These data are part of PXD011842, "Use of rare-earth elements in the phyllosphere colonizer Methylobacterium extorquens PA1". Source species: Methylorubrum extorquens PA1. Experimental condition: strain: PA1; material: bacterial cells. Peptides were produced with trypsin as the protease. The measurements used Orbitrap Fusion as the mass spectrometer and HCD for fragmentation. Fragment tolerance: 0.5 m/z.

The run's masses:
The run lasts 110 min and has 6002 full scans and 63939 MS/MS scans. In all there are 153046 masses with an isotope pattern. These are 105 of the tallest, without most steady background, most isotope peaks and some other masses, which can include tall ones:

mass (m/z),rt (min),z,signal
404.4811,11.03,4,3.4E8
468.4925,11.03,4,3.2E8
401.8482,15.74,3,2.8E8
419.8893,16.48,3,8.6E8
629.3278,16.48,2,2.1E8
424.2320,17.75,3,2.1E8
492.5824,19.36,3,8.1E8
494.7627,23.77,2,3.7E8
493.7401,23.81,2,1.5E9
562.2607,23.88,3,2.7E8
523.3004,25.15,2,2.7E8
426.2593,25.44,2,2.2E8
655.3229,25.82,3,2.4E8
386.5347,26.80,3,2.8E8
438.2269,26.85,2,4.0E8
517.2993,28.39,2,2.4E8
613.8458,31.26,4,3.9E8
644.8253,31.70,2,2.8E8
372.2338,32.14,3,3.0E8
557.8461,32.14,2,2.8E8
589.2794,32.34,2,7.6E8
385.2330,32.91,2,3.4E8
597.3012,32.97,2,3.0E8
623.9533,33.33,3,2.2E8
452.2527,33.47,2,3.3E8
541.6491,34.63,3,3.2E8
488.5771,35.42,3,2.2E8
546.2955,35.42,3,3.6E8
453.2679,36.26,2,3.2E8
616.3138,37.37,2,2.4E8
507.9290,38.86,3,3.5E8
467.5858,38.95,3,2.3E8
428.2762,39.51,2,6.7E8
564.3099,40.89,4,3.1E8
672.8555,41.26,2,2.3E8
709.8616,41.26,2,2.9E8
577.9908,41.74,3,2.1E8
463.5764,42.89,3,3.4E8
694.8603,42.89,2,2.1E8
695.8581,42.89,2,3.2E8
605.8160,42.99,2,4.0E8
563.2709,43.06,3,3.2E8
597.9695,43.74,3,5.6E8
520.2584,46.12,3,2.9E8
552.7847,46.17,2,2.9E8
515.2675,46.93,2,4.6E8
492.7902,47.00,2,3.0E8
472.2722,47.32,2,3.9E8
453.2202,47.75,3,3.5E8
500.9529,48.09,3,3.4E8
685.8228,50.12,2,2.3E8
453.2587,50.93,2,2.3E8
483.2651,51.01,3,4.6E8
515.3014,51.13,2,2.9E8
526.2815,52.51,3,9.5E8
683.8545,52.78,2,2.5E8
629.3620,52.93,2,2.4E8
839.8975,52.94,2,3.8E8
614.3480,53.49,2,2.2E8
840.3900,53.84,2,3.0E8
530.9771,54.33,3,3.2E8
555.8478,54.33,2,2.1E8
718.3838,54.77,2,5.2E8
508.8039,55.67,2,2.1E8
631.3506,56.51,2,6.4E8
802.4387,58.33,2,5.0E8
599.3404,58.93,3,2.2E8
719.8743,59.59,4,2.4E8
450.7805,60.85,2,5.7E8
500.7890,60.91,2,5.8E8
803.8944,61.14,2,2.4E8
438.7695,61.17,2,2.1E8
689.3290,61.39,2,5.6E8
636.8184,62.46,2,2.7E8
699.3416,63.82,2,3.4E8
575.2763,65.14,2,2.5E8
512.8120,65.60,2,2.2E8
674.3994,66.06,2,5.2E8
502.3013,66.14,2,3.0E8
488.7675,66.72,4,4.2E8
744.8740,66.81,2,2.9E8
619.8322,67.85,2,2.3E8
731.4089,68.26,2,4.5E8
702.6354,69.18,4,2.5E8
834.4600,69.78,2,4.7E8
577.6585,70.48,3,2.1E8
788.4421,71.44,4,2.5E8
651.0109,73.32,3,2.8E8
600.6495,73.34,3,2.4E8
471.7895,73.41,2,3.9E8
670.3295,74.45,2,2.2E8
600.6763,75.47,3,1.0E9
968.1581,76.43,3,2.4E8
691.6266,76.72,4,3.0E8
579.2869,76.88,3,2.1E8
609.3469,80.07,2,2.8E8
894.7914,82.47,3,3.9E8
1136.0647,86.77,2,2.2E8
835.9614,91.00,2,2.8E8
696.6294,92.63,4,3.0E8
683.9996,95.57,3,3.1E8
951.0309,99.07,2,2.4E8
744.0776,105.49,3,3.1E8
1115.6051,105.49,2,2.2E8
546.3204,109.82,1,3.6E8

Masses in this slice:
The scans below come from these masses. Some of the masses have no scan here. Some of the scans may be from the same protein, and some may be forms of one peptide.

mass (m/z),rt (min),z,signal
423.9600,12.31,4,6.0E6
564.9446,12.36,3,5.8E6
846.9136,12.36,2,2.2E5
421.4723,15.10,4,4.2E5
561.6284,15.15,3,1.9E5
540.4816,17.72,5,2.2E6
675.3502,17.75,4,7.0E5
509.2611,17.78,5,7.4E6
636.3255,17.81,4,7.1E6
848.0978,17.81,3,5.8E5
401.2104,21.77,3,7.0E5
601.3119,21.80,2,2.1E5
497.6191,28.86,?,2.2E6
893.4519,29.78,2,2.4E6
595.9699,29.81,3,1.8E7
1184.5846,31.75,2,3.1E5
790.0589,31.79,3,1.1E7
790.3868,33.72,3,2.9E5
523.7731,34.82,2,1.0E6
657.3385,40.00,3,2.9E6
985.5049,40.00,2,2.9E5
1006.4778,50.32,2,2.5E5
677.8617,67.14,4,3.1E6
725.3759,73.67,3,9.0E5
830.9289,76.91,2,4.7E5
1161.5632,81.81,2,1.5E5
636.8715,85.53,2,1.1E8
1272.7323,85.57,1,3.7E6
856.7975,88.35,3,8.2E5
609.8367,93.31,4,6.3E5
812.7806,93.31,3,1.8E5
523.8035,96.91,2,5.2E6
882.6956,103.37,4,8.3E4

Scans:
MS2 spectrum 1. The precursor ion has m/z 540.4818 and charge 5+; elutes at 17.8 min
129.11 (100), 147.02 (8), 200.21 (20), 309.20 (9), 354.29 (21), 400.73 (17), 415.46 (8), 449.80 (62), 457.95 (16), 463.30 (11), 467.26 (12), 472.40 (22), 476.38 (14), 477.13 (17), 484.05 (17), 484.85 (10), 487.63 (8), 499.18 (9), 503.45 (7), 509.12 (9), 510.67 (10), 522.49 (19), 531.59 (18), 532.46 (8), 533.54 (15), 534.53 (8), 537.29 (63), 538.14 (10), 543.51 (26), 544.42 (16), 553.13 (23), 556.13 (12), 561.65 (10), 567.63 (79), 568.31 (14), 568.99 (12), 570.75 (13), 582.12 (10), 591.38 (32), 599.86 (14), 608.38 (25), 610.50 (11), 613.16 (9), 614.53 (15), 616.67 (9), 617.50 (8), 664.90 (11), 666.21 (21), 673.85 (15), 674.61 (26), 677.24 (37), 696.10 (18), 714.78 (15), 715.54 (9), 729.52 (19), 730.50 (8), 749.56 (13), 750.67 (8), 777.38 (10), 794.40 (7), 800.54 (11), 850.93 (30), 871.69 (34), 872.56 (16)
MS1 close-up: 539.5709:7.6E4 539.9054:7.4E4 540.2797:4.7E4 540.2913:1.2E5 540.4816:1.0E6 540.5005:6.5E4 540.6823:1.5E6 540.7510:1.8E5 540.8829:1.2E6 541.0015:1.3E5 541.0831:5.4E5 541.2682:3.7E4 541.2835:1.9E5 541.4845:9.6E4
Annotation:
  129.11 a1 or y1-H2O
  567.63 y19+++
  537.29 precursor-H2O^5
  449.80 y15+++
  677.24 b14++
  871.69 b9
  591.38 y7
  850.93 y19++
  543.51 b5
  472.40 b4
  729.52 b7
  696.10 y23+++
  872.56 b9 isotope
  614.53 b6
  749.56 y9
  463.30 y5
  800.54 b8
  613.16 b13++
  730.50 b7 isotope
  750.67 y9 isotope
Hits:
- RLSDAADAAKPGAKPDAGKESAGASASAK [99%]
From: Translation initiation factor 2 (TK0001_5588, A0A2N9AXV3, Methylorubrum extorquens)

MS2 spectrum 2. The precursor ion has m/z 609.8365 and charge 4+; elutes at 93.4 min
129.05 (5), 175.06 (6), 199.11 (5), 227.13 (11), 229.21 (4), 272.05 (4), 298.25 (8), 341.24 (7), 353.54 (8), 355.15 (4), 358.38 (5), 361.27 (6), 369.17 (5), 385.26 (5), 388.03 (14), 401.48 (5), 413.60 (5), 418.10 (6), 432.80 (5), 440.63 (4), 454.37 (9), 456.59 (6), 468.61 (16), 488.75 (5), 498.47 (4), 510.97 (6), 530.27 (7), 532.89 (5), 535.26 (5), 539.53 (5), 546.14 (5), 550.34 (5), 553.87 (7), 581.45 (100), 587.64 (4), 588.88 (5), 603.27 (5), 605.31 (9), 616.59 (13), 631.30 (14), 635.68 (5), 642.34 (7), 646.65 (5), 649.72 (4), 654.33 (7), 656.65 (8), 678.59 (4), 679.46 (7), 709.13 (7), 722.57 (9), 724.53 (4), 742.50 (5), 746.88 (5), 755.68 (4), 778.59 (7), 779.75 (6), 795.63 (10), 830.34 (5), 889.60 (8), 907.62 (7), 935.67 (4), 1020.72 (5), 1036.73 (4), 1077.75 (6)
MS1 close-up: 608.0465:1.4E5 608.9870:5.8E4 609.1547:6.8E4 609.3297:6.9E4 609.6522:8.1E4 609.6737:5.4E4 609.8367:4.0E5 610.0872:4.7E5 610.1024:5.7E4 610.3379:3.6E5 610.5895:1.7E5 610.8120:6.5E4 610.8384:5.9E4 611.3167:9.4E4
Annotation:
  581.45 y11++
  468.61 y9++
  631.30 y12++
  388.03 y11+++
  454.37 b7++ or y13+++
  722.57 y6
  889.60 b7-H2O
  907.62 b7
  709.13 y14++
  679.46 b5
  778.59 b6
  1077.75 b9
  1020.72 b8
  935.67 y9
  498.47 y4
Hits:
- FRMPFVELGVVPEAAASHLLPR [99%]
From: Enoyl-CoA hydratase/isomerase family protein (KEC54_20365, A0AAX3WB67, Methylorubrum extorquens)

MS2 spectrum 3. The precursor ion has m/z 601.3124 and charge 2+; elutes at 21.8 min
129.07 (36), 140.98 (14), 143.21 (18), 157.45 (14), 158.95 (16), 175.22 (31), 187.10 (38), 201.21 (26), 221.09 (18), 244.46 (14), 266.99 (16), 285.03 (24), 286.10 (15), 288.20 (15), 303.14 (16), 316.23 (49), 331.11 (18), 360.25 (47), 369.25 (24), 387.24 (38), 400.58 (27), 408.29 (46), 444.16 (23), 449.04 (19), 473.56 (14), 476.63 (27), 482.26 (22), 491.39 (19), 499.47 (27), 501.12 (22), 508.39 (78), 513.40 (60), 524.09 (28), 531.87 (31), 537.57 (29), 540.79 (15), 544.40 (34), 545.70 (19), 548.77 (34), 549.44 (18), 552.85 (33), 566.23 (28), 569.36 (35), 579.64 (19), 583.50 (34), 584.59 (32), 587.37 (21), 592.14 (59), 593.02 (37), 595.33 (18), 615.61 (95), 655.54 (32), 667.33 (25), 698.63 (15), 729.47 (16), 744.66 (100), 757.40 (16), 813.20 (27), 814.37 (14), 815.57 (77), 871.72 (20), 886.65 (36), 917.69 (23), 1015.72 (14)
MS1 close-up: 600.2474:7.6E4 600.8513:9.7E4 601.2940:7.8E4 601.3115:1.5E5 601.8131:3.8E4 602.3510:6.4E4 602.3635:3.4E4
Annotation:
  744.66 y7
  615.61 y6
  508.39 y10++
  815.57 y8
  592.14 precursor-H2O++
  316.23 b3
  360.25 y3
  408.29 y8++
  187.10 b2
  387.24 b4
  886.65 y9
  569.36 b6-H2O
  544.40 y5
  175.22 y1
  566.23 y11++
  369.25 b4-H2O
  444.16 y9++
  587.37 b6
  303.14 y2
  729.47 b8
  288.20 a3
  1015.72 y10
  473.56 y4
Hits:
- ADEAAEAALGKR [99%]
From: Translation initiation factor 2 (TK0001_5588, A0A2N9AXV3, Methylorubrum extorquens)

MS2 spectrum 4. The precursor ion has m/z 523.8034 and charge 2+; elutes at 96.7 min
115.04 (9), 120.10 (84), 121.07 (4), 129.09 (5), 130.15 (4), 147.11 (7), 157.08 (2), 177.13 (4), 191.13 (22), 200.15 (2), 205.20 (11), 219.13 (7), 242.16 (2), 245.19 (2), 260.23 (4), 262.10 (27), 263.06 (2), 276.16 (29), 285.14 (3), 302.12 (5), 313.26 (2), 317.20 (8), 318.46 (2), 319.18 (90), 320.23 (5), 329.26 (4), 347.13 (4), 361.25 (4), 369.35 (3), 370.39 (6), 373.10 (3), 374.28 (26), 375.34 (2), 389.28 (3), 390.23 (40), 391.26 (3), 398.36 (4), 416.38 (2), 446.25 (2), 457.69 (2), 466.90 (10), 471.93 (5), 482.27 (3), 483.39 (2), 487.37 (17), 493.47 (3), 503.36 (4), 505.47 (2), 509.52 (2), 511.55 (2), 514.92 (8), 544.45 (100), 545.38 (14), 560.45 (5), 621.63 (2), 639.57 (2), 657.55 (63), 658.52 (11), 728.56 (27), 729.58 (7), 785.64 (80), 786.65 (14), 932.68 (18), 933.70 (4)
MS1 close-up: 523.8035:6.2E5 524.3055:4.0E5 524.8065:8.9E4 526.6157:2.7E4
Annotation: no assignments
Hits: unassigned

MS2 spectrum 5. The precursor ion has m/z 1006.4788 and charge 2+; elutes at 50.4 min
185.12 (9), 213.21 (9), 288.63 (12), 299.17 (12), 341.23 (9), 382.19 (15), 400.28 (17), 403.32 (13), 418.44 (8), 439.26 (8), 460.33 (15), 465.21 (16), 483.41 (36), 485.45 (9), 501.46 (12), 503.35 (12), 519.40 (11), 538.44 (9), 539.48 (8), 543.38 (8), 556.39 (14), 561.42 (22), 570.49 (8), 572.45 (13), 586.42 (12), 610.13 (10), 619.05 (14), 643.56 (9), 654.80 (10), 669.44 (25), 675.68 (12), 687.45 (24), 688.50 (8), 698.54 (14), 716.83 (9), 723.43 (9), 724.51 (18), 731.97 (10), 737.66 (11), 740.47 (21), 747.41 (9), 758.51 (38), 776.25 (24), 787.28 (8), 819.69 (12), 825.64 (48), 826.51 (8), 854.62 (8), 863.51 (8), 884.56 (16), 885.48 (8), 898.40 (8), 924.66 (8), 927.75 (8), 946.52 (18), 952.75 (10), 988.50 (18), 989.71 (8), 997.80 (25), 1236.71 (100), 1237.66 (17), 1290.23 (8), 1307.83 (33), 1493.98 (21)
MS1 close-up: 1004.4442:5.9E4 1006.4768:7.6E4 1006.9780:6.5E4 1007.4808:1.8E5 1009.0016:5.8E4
Annotation:
  1236.71 y11
  825.64 y7
  758.51 b8-H2O
  1307.83 y12
  997.80 precursor-H2O++
  687.45 b7-H2O
  561.42 y5
  1493.98 y13
  724.51 y6
  400.28 b5-H2O
  1237.66 y11 isotope
  460.33 y4
  619.05 y11++
  403.32 y3
  501.46 b6-H2O
  519.40 b6
  747.41 y13++
  185.12 b2-H2O
  924.66 y8
  543.38 y5-H2O
  570.49 y10++
  418.44 b5
  688.50 b7-H2O isotope
  826.51 y7 isotope
Hits:
- TTSGATWAPNTVTYTGNNR [99%]
From: Gamma-glutamylmethylamide synthetase (gmaS, A0A076FWE5, Methylorubrum extorquens)

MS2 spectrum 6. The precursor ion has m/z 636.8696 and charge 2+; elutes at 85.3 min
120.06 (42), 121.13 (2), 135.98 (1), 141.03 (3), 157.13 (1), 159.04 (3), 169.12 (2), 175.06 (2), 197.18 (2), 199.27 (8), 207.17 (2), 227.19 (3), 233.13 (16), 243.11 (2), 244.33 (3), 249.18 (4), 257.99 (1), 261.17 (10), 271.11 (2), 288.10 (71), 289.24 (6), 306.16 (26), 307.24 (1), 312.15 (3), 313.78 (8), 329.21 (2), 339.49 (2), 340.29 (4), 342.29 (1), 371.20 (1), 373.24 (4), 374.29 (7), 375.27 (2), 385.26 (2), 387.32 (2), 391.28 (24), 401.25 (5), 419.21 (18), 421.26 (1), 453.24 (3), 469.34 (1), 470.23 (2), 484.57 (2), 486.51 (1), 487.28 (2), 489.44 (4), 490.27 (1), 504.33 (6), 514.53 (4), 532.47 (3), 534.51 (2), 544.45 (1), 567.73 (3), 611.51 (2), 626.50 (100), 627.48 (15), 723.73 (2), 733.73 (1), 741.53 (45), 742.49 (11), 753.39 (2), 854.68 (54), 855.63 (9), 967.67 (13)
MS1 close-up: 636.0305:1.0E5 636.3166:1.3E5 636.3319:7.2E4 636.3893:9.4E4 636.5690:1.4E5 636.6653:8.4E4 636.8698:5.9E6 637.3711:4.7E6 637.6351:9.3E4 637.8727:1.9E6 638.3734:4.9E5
Annotation:
  288.10 y2-H2O
  854.68 b8
  306.16 y2
  419.21 y3
  967.67 b9
  855.63 b8 isotope
  374.29 y6++
  175.06 y1
Hits:
- RAVQATRALMR [95%]
From: Enoyl-CoA hydratase/isomerase family protein (KEC54_20365, A0AAX3WB67, Methylorubrum extorquens)

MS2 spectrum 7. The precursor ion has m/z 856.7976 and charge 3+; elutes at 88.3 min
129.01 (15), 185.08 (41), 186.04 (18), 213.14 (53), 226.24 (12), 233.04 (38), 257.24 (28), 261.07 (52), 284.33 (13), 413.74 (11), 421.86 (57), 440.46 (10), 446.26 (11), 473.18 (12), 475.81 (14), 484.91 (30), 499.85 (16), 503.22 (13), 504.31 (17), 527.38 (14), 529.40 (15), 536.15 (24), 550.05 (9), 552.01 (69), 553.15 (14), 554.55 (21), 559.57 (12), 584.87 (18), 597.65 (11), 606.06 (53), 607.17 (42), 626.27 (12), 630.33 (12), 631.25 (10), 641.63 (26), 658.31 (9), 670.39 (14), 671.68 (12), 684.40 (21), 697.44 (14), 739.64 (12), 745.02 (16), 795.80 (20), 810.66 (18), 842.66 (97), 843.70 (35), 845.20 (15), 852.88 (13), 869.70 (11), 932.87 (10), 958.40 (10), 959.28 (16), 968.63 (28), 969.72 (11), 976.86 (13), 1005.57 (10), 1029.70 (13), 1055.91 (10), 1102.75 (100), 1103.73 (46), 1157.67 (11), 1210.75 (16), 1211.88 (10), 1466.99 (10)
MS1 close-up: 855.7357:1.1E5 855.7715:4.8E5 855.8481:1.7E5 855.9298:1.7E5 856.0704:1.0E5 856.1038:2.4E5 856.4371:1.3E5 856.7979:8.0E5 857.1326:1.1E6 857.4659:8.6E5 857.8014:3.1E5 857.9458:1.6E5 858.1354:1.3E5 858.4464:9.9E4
Annotation:
  1102.75 y10
  842.66 y8
  552.01 y10++
  421.86 y8++
  606.06 b12++
  1103.73 y10 isotope
  843.70 y8 isotope
  484.91 b10++
  968.63 b10
  641.63 b13++
  810.66 b8
  1210.75 b12
  284.33 b3
  739.64 b7
  559.57 y5
  869.70 a9
  969.72 b10 isotope
  1211.88 b12 isotope
  1005.57 b20++ or y9
  1466.99 b15
Hits:
- IVAADRIASALEAGQPYPDALASLR [99%]
From: Translation initiation factor 2 (TK0001_5588, A0A2N9AXV3, Methylorubrum extorquens)

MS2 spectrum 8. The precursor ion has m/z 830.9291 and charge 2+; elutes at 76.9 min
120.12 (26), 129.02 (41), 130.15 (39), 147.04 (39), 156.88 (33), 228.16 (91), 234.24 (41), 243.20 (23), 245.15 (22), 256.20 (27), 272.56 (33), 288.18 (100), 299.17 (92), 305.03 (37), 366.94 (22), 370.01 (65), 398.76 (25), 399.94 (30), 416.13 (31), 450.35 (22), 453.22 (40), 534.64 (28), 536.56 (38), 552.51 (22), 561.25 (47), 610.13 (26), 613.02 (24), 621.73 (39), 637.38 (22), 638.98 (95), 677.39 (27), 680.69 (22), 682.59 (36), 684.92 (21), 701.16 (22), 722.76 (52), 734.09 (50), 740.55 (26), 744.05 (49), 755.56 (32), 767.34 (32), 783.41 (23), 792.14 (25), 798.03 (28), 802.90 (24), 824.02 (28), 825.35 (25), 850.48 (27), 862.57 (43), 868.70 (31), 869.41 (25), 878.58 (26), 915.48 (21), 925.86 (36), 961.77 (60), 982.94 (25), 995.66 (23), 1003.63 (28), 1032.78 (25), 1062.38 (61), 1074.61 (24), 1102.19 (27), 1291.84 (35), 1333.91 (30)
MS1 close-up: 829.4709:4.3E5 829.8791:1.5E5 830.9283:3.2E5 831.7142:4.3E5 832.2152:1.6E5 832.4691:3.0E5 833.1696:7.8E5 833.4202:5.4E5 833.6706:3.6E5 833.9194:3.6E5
Annotation:
  299.17 b3
  228.16 b2
  370.01 b4
  1062.38 y10
  734.09 y7
  862.57 y8
  234.24 y2
  129.02 a1
  453.22 b5-H2O
  147.04 y1
  305.03 y3
  1291.84 y12
  156.88 b1
  637.38 y12-H2O++
Hits:
- [Carbamyl]-IAAATQTVQEATQASK [90%]
From: Translation initiation factor 2 (TK0001_5588, A0A2N9AXV3, Methylorubrum extorquens)

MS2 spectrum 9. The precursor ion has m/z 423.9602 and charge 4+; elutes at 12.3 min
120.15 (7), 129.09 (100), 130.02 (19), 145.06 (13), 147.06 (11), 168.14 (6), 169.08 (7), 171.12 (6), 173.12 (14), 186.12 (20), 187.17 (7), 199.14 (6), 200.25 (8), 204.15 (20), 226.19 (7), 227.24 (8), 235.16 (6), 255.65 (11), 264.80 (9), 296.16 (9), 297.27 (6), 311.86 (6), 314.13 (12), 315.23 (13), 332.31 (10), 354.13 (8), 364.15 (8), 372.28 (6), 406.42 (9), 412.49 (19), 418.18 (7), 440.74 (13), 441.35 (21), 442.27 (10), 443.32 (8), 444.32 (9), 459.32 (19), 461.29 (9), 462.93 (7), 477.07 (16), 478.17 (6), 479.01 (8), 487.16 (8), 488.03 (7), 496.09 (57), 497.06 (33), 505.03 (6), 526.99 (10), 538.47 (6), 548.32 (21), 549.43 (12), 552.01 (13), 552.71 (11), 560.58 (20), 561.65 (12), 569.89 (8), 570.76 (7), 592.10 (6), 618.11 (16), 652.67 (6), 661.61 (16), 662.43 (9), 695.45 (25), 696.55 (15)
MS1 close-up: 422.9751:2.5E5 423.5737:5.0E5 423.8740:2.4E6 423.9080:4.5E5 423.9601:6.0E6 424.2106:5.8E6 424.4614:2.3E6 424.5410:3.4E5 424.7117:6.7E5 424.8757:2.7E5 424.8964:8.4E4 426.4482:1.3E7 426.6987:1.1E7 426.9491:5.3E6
Annotation:
  129.09 y1-H2O
  496.09 y9-H2O++
  695.45 y6
  548.32 y5
  204.15 y2
  459.32 b5
  412.49 y7++ or y11+++
  661.61 y12++
  618.11 y11++
  696.55 y6 isotope
  173.12 b2
  440.74 y8++
  315.23 y3-NH3
  145.06 a2
  147.06 y1
  332.31 y3
  461.29 y4
  354.13 b4-H2O
  120.15 F immonium
  226.19 b3-H2O
  505.03 y9++
  372.28 b4
Hits:
- DGAKSPEQGKFSEQGK [99%]
From: Translation initiation factor 2 (TK0001_5588, A0A2N9AXV3, Methylorubrum extorquens)

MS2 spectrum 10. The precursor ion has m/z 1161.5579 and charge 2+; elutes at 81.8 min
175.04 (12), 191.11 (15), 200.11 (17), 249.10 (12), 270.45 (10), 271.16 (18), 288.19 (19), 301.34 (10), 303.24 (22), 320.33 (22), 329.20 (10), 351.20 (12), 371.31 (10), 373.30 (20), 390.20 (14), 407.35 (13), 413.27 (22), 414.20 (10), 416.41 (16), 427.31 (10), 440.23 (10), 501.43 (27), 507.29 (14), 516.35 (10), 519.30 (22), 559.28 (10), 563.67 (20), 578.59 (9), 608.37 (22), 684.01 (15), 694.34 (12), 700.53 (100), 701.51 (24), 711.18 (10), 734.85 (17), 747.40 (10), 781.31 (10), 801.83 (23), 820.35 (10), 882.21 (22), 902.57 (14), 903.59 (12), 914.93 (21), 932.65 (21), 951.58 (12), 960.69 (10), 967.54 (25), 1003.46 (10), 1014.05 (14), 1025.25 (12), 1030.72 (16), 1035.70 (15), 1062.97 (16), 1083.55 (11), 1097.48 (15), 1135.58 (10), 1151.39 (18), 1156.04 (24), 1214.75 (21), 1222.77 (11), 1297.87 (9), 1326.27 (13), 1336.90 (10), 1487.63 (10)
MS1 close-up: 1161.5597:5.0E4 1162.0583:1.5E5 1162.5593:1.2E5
Annotation:
  700.53 y6
  701.51 y6 isotope
  519.30 b5
  288.19 y2
  271.16 b3
  200.11 b2
  390.20 a4
  902.57 y16++
  951.58 a9
  175.04 y1
Hits:
- AQAFTPEYAAEIC[Carbamidomethyl]GIPAEDIR [90%]
From: Molybdopterin oxidoreductase (BK022_12205, A0A1S1P760, Methylorubrum extorquens)

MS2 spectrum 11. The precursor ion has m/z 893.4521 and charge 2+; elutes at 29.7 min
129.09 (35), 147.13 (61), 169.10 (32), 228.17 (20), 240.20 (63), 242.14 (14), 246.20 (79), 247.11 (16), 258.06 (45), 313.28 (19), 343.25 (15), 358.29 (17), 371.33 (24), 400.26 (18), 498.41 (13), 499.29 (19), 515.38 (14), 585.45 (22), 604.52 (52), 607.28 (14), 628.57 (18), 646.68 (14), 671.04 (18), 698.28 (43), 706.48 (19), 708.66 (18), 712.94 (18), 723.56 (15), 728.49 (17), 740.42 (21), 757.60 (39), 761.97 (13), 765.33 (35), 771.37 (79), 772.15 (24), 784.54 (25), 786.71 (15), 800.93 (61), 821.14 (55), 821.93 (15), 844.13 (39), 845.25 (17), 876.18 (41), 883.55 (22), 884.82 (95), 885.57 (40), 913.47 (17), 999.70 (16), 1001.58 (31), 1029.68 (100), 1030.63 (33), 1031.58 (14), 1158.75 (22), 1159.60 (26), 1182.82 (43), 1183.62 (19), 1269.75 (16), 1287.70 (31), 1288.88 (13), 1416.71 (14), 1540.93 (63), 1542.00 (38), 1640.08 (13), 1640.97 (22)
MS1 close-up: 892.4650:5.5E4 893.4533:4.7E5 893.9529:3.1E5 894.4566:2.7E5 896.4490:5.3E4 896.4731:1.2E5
Annotation:
  1029.68 y10
  884.82 precursor-H2O++
  246.20 y2
  1540.93 b15
  240.20 b3-H2O
  147.13 y1
  604.52 y6
  258.06 b3
  1182.82 b11
  844.13 y16++
  757.60 b7
  1542.00 b15 isotope
  129.09 y1-H2O
  765.33 y14++
  1030.63 y10 isotope
  169.10 b2-H2O
  1287.70 y12
  371.33 b4
  883.55 a9
  1158.75 y11
  740.42 b7-NH3
  228.17 y2-H2O
  706.48 b14++
  499.29 b5
  708.66 y13++
  671.04 b13++
  628.57 b6
  358.29 y3-NH3
  1269.75 y12-H2O
  343.25 a4
  515.38 y10++
  1288.88 y12 isotope
  1640.08 b16
Hits:
- VSALQEEPGRDGTAEVK [99%]
From: Translation initiation factor 2 (TK0001_5588, A0A2N9AXV3, Methylorubrum extorquens)

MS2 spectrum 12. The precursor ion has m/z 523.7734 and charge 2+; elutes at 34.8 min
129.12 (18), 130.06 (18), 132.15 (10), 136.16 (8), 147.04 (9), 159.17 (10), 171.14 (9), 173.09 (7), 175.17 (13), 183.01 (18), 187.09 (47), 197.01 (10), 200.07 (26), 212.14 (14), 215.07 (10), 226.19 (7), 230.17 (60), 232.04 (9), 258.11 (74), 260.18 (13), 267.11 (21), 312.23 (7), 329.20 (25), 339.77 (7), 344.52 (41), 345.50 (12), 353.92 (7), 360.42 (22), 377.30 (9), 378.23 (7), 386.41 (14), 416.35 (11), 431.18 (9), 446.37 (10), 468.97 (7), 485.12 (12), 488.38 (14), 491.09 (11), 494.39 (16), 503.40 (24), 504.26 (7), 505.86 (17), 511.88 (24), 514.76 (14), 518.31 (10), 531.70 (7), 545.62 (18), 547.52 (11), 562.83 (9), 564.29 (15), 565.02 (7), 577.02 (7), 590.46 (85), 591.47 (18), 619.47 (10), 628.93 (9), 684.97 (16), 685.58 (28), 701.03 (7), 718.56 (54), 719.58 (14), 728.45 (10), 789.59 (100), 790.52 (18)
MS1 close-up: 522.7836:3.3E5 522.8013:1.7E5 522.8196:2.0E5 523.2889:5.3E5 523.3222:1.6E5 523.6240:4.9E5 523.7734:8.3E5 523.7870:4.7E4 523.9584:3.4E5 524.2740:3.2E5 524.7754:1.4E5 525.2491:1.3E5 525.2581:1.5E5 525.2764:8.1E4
Annotation:
  789.59 y8
  590.46 y6
  258.11 b2
  230.17 a2
  718.56 y7
  329.20 b3
  503.40 y5
  790.52 y8 isotope
  591.47 y6 isotope
  719.58 y7 isotope
  514.76 precursor-H2O++
  488.38 y9++
  175.17 y1
  416.35 y4
  159.17 W immonium
  312.23 b3-NH3
  504.26 y5 isotope
Hits:
- AWAQSSALGR [99%]
From: CDP-diacylglycerol--glycerol-3-phosphate 3-phosphatidyltransferase (BK022_20040, A0A1S1P1Z4, Methylorubrum extorquens)

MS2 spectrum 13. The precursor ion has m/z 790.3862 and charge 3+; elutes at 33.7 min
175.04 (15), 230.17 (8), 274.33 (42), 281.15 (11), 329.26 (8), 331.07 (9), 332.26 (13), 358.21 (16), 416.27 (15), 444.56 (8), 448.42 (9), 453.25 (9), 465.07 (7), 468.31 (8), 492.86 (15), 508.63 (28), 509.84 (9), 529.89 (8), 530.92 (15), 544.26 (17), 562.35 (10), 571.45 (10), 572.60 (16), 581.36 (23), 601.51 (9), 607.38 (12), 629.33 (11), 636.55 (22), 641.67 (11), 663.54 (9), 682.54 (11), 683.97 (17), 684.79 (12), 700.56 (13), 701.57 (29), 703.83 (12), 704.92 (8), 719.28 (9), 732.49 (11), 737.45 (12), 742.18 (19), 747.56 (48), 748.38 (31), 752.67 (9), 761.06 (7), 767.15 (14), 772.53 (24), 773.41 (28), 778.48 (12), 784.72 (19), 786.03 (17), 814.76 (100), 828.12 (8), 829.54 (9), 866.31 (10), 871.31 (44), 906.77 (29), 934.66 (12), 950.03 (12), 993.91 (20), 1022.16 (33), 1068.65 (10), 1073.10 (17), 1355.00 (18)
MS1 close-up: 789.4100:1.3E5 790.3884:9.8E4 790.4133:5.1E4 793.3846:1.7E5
Annotation:
  814.76 y16++
  747.56 y23+++
  871.31 y17++
  274.33 y2
  1022.16 y21++
  906.77 y18++
  508.63 y9++
  636.55 y12++
  742.18 b9
  175.04 y1
  950.03 y19++
  737.45 y14++
  629.33 b8
  465.07 y8++
Hits:
- AGPTGSSALPGSNAQGSSARPQ[Deamidated]DVR [40%]
- AGPTGSSALPGSN[Deamidated]AQGSSARPQDVR [35%]
- AGPTGSSALPGSNAQ[Deamidated]GSSARPQDVR [15%]
From: a variant or close relative of Translation initiation factor 2 (TK0001_5588, A0A2N9AXV3, Methylorubrum extorquens)

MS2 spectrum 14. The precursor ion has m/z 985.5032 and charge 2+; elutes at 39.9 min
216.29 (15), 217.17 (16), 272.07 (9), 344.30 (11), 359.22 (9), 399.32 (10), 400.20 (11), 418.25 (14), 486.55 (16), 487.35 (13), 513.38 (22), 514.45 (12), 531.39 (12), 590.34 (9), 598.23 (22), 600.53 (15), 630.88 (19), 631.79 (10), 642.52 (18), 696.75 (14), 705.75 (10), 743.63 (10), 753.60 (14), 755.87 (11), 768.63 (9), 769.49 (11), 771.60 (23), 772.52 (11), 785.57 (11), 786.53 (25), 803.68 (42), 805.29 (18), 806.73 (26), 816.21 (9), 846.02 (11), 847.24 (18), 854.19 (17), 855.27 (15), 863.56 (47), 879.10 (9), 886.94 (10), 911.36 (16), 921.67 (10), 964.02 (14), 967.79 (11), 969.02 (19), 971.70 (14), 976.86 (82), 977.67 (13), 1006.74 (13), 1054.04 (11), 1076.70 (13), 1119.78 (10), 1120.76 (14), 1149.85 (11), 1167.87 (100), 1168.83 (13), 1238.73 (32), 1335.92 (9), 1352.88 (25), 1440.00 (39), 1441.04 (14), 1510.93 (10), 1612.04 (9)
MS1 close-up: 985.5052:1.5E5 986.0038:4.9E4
Annotation:
  1167.87 y10
  976.86 precursor-H2O++
  863.56 y16++
  803.68 b8
  1440.00 y13
  1238.73 y11
  806.73 y15++
  786.53 b8-NH3
  1352.88 y12
  771.60 y6
  513.38 b5-H2O
  642.52 y5
  486.55 y4
  217.17 a2
  600.53 b6-H2O
  1441.04 y13 isotope
  971.70 y8
  753.60 y6-H2O
  1168.83 y10 isotope
  531.39 b5
  785.57 b8-H2O
  1149.85 y10-H2O
  772.52 y6 isotope
  1510.93 y14
  359.22 b3
  1335.92 y12-NH3
  590.34 a6
  1612.04 y15
Hits:
- MLNTASNAPVAEERPLEK [99%]
From: Helix-turn-helix transcriptional regulator (BK022_19840, A0A1S1P423, Methylorubrum extorquens)

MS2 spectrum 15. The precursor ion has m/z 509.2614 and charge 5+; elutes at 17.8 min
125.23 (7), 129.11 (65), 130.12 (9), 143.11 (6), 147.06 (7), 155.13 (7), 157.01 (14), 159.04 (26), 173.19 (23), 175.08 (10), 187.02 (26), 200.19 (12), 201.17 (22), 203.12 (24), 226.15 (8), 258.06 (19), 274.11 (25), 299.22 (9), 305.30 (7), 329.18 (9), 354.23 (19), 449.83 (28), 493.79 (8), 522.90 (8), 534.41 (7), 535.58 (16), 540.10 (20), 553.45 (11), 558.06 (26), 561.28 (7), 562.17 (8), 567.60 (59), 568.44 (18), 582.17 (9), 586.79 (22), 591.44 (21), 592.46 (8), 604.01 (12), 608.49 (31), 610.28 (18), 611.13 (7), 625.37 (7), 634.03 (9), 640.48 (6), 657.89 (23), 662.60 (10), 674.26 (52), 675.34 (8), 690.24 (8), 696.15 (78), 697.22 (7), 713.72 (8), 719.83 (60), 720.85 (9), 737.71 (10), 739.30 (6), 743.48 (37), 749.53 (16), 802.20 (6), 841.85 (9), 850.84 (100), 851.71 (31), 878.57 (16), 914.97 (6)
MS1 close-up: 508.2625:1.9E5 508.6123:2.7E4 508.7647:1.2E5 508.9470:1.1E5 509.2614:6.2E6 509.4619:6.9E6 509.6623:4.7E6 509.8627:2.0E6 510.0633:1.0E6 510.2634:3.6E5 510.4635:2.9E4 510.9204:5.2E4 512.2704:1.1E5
Compared with scan 1, the neutral mass is about 156.10 Da lighter. The peaks in common include that scan's y7, y9, y15+++, y19++ and y19+++.
Annotation:
  850.84 y19++
  696.15 b15-H2O++ or y23+++
  129.11 y1-H2O
  719.83 y24+++
  567.60 y19+++
  674.26 y15++
  743.48 y25+++
  449.83 y15+++
  173.19 a2
  201.17 b2
  591.44 y7
  610.28 y20+++
  749.53 y9
  878.57 y10
  200.19 y2-H2O
  662.60 y8
  592.46 y7 isotope
  147.06 y1
  305.30 y3
  534.41 y6
  625.37 y14++
  802.20 y18++
Hits:
- LSDAADAAKPGAKPDAGKESAGASASAK [99%]
From: Translation initiation factor 2 (TK0001_5588, A0A2N9AXV3, Methylorubrum extorquens)

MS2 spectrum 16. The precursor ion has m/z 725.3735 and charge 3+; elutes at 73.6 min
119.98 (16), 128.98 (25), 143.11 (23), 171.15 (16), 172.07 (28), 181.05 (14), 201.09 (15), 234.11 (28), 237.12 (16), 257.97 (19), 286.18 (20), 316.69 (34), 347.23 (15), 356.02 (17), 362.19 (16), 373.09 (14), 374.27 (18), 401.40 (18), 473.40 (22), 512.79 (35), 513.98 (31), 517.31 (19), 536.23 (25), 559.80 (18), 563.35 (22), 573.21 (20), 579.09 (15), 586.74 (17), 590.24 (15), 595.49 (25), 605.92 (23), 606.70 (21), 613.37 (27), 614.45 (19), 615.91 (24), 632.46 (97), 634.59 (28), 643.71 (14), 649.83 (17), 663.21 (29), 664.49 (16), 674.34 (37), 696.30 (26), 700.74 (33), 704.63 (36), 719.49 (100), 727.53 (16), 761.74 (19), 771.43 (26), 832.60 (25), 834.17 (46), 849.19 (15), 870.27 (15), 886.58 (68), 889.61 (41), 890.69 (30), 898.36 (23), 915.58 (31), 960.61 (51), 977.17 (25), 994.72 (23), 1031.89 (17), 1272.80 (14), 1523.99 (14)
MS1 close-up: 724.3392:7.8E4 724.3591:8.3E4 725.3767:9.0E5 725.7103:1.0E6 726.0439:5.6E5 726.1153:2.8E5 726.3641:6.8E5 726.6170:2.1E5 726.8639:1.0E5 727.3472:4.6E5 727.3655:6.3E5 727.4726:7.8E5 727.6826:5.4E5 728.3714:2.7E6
Annotation:
  719.49 y7
  632.46 y6
  886.58 b8
  960.61 y10
  889.61 y9
  316.69 y6++
  890.69 y9 isotope
  234.11 y2
  634.59 b13-H2O++
  771.43 b7
  832.60 y8
  563.35 b11-H2O++
  286.18 b2
  257.97 b4++
  517.31 y5-H2O
  401.40 b3
  559.80 y12++
  347.23 y3
  849.19 b18++
  643.71 b13++
Hits:
- ERDLSVADLGSAAGISPGMISK [99%]
From: Helix-turn-helix transcriptional regulator (BK022_19840, A0A1S1P423, Methylorubrum extorquens)

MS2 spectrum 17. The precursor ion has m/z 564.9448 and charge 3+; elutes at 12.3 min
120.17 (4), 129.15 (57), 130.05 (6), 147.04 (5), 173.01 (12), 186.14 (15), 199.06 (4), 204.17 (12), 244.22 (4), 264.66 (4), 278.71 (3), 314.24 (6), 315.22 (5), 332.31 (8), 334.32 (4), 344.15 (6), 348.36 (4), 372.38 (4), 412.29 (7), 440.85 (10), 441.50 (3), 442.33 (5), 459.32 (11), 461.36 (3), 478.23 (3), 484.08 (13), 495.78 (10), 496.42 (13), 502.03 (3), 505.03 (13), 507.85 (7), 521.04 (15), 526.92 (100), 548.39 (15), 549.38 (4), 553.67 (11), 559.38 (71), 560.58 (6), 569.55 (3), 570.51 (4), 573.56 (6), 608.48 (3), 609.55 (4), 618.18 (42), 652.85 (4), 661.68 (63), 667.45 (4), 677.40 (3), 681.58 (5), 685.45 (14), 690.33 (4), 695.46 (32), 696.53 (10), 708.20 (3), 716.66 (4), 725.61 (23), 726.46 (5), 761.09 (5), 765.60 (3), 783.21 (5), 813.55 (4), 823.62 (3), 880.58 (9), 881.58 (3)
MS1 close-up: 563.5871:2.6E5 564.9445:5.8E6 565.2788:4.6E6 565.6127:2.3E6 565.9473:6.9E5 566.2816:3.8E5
Same neutral mass as scan 9, in a different charge state and at about the same time. The peaks in common include scan 9's y3, y4, y5, y6, y8++, y9++, y11++ and y12++.
Annotation:
  526.92 y15+++
  559.38 precursor-H2O+++
  661.68 y12++
  129.15 y1-H2O
  618.18 y11++
  695.46 y6
  725.61 y13++
  521.04 y15-H2O+++ or y15-NH3+++
  186.14 y2-H2O
  548.39 y5
  685.45 b7
  505.03 y9++
  484.08 y13+++
  204.17 y2
  459.32 b5
  495.78 y9-H2O++
  440.85 y8++
  696.53 y6 isotope
  880.58 y8
  332.31 y3
  314.24 y3-H2O
  573.56 b11++
  681.58 b13++
  761.09 y14++
  442.33 b5-NH3
  667.45 b7-H2O
  244.22 b3
  120.17 F immonium
  372.38 b4
  813.55 b8
  549.38 y5 isotope
  823.62 y7
  569.55 y10++
  881.58 y8 isotope
  461.36 y4
  677.40 y6-H2O
  278.71 b6++
Hits:
- DGAKSPEQGKFSEQGK [99%]
From: Translation initiation factor 2 (TK0001_5588, A0A2N9AXV3, Methylorubrum extorquens)

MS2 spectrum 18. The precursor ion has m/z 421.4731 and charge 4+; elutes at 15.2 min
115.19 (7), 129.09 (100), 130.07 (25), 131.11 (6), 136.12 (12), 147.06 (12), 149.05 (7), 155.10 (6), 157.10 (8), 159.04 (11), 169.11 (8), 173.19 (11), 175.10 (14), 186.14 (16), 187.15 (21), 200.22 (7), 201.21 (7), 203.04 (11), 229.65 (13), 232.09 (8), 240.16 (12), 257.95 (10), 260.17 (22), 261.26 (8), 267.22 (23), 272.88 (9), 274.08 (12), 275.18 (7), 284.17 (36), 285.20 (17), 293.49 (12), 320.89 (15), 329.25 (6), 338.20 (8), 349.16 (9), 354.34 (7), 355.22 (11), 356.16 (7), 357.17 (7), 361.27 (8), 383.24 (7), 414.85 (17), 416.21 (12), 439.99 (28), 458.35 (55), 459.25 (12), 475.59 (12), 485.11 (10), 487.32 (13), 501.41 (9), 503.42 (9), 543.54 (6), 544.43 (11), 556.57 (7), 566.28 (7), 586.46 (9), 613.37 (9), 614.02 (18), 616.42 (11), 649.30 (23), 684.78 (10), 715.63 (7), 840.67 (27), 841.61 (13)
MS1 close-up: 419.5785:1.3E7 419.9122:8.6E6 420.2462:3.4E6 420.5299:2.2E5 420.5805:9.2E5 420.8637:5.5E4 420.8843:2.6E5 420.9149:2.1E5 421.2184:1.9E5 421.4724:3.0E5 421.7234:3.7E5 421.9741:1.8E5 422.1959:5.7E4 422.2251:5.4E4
Annotation:
  129.09 y1-H2O
  458.35 b5
  840.67 y9
  649.30 y14++
  187.15 y2-NH3
  841.61 y9 isotope
  487.32 y5
  147.06 y1
  459.25 b5 isotope
  173.19 a2
  684.78 y15++
  485.11 y10++
  613.37 y13++
  201.21 b2
Hits:
- LSDAADAAKPGAKPDAGK [99%]
From: Translation initiation factor 2 (TK0001_5588, A0A2N9AXV3, Methylorubrum extorquens)

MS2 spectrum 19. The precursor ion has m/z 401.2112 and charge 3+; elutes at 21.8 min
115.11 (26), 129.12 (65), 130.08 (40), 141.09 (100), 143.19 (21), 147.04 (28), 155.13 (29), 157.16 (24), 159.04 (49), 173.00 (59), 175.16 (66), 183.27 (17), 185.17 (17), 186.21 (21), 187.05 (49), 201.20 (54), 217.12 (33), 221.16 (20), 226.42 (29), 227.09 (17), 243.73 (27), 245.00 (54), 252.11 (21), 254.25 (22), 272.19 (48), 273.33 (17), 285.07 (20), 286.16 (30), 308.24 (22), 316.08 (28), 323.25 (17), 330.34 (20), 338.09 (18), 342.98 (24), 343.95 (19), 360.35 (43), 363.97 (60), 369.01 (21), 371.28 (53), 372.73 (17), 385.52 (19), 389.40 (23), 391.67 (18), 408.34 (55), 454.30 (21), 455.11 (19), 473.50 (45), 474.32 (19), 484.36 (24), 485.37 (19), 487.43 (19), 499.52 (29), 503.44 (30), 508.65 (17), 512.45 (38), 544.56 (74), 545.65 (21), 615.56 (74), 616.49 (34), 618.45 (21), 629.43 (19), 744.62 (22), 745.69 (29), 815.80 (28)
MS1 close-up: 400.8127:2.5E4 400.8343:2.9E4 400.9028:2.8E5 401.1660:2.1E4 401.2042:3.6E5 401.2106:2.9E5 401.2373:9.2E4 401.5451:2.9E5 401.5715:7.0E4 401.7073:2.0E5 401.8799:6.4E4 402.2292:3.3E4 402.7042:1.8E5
The same neutral mass as scan 3, at another charge and at about the same time. The peaks in common include that scan's y1, y3, y4, y5, y6, y7, y8++ and y10++.
Annotation:
  615.56 y6
  544.56 y5
  175.16 y1
  408.34 y8++
  187.05 b2
  473.50 y4
  360.35 y3
  616.49 y6 isotope
  316.08 b3
  157.16 y1-H2O
  744.62 y7
  308.24 y6++
  545.65 y5 isotope
  474.32 y4 isotope
  372.73 y7++
  508.65 y10++
Hits:
- ADEAAEAALGKR [99%]
From: Translation initiation factor 2 (TK0001_5588, A0A2N9AXV3, Methylorubrum extorquens)

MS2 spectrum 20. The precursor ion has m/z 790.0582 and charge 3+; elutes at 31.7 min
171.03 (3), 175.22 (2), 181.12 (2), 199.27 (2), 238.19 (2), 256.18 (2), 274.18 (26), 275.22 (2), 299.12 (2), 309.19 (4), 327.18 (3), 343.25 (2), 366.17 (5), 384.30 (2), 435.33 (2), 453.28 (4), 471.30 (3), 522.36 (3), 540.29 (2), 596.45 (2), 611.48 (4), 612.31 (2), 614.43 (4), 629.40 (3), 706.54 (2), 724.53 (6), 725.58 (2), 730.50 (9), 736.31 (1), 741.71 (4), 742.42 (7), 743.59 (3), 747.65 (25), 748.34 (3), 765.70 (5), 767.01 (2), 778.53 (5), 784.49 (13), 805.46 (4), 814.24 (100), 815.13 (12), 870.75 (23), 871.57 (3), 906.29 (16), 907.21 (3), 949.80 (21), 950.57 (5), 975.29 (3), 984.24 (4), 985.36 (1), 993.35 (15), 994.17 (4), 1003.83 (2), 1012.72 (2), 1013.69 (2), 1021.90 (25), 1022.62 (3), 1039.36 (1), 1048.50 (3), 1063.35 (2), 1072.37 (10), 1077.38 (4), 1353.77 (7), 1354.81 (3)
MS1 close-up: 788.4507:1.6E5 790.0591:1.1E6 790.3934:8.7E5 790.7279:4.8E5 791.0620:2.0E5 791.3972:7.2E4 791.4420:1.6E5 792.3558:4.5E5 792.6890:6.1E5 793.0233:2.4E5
Annotation:
  814.24 y16++
  274.18 y2
  747.65 y23+++
  1021.90 y21++
  870.75 y17++
  949.80 y19++
  906.29 y18++
  993.35 y20++
  784.49 precursor-H2O+++
  1072.37 y22++ or y10
  742.42 b9
  1353.77 b16
  724.53 b9-H2O
  366.17 b5-H2O
  765.70 y15++
  309.19 b4-H2O
  614.43 y5
  453.28 b6-H2O
  1354.81 b16 isotope
  327.18 b4
  629.40 b8
  743.59 b9 isotope
  471.30 b6
  256.18 y2-H2O
  725.58 b9-H2O isotope
Hits:
- AGPTGSSALPGSNAQGSSARPQDVR [99%]
From: a variant or close relative of Translation initiation factor 2 (TK0001_5588, A0A2N9AXV3, Methylorubrum extorquens)

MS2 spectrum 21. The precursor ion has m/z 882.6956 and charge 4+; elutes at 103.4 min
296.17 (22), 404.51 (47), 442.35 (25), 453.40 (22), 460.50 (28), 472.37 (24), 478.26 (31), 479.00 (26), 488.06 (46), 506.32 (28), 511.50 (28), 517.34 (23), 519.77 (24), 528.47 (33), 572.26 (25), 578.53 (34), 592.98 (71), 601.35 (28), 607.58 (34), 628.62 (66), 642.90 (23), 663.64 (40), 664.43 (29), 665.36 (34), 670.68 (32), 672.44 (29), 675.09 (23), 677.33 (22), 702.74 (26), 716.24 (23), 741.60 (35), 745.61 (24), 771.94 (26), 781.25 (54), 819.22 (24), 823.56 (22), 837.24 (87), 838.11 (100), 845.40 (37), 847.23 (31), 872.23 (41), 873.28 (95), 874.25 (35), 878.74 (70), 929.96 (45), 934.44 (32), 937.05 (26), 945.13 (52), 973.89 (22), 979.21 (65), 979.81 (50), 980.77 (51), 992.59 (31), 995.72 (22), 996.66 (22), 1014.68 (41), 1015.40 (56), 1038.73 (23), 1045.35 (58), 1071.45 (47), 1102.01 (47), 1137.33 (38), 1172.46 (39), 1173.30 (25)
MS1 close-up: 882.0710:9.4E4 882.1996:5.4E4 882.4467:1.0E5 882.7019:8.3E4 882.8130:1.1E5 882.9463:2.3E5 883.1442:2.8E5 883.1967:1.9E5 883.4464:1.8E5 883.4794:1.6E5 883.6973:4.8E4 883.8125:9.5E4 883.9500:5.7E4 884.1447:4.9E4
Annotation:
  592.98 b11++
  628.62 b12++
  1045.35 y19++
  945.13 y17++
  980.77 y18++
  1102.01 y20++
  1172.46 y22++
  1137.33 y21++
  528.47 b10++
  479.00 b9++
  472.37 b4
  745.61 y13++
Hits:
- ALMRGEQGLVEAAIEAEAQAFEAGLRDPETQAR [90%]
From: Enoyl-CoA hydratase/isomerase family protein (KEC54_20365, A0AAX3WB67, Methylorubrum extorquens)

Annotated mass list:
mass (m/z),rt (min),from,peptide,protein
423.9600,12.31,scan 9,DGAKSPEQGKFSEQGK,Translation initiation factor 2 (A0A2N9AXV3)
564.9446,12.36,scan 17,DGAKSPEQGKFSEQGK,Translation initiation factor 2 (A0A2N9AXV3)
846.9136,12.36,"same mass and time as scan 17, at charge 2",DGAKSPEQGKFSEQGK,Translation initiation factor 2 (A0A2N9AXV3)
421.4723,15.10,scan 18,LSDAADAAKPGAKPDAGK,Translation initiation factor 2 (A0A2N9AXV3)
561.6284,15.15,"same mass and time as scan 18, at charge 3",LSDAADAAKPGAKPDAGK,Translation initiation factor 2 (A0A2N9AXV3)
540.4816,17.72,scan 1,RLSDAADAAKPGAKPDAGKESAGASASAK,Translation initiation factor 2 (A0A2N9AXV3)
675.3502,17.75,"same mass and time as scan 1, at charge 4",RLSDAADAAKPGAKPDAGKESAGASASAK,Translation initiation factor 2 (A0A2N9AXV3)
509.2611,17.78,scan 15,LSDAADAAKPGAKPDAGKESAGASASAK,Translation initiation factor 2 (A0A2N9AXV3)
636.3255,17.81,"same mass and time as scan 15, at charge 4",LSDAADAAKPGAKPDAGKESAGASASAK,Translation initiation factor 2 (A0A2N9AXV3)
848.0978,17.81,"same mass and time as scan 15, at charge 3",LSDAADAAKPGAKPDAGKESAGASASAK,Translation initiation factor 2 (A0A2N9AXV3)
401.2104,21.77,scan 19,ADEAAEAALGKR,Translation initiation factor 2 (A0A2N9AXV3)
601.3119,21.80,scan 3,ADEAAEAALGKR,Translation initiation factor 2 (A0A2N9AXV3)
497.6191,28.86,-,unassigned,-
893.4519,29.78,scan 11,VSALQEEPGRDGTAEVK,Translation initiation factor 2 (A0A2N9AXV3)
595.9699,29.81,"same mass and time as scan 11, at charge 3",VSALQEEPGRDGTAEVK,Translation initiation factor 2 (A0A2N9AXV3)
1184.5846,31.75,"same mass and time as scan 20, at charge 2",AGPTGSSALPGSNAQGSSARPQDVR,a variant or close relative of Translation initiation factor 2 (A0A2N9AXV3)
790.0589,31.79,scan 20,AGPTGSSALPGSNAQGSSARPQDVR,a variant or close relative of Translation initiation factor 2 (A0A2N9AXV3)
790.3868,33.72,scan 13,AGPTGSSALPGSNAQGSSARPQ[Deamidated]DVR (site uncertain),a variant or close relative of Translation initiation factor 2 (A0A2N9AXV3)
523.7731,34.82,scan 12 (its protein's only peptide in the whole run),AWAQSSALGR,CDP-diacylglycerol--glycerol-3-phosphate 3-phosphatidyltransferase (A0A1S1P1Z4) (rests on one peptide)
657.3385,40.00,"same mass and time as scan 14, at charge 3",MLNTASNAPVAEERPLEK,Helix-turn-helix transcriptional regulator (A0A1S1P423)
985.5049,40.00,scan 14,MLNTASNAPVAEERPLEK,Helix-turn-helix transcriptional regulator (A0A1S1P423)
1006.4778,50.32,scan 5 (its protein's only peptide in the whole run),TTSGATWAPNTVTYTGNNR,gmaS (rests on one peptide)
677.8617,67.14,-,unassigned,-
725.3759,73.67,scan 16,ERDLSVADLGSAAGISPGMISK,Helix-turn-helix transcriptional regulator (A0A1S1P423)
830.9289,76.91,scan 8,[Carbamyl]-IAAATQTVQEATQASK,Translation initiation factor 2 (A0A2N9AXV3)
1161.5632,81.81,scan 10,AQAFTPEYAAEIC[Carbamidomethyl]GIPAEDIR,Molybdopterin oxidoreductase (A0A1S1P760)
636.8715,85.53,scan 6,RAVQATRALMR,Enoyl-CoA hydratase/isomerase family protein (A0AAX3WB67)
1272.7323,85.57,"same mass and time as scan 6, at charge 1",RAVQATRALMR,Enoyl-CoA hydratase/isomerase family protein (A0AAX3WB67)
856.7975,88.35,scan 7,IVAADRIASALEAGQPYPDALASLR,Translation initiation factor 2 (A0A2N9AXV3)
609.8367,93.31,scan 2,FRMPFVELGVVPEAAASHLLPR,Enoyl-CoA hydratase/isomerase family protein (A0AAX3WB67)
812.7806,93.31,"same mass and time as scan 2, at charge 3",FRMPFVELGVVPEAAASHLLPR,Enoyl-CoA hydratase/isomerase family protein (A0AAX3WB67)
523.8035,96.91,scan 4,unassigned,-
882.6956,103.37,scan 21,ALMRGEQGLVEAAIEAEAQAFEAGLRDPETQAR,Enoyl-CoA hydratase/isomerase family protein (A0AAX3WB67)

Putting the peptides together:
- Scans 1, 3, 7, 8, 9, 11, 13, 15, 17, 18, 19 and 20: 9 peptides of Translation initiation factor 2 (TK0001_5588, A0A2N9AXV3, Methylorubrum extorquens) or of its close relatives.
- Scans 2, 6 and 21: 3 peptides of Enoyl-CoA hydratase/isomerase family protein (KEC54_20365, A0AAX3WB67, Methylorubrum extorquens). These scans cover residues 131-152 and 206-245 of its 254 residues.
- Scans 14 and 16: 2 peptides of Helix-turn-helix transcriptional regulator (BK022_19840, A0A1S1P423, Methylorubrum extorquens). These scans cover residues 1-18 and 30-51 of its 201 residues.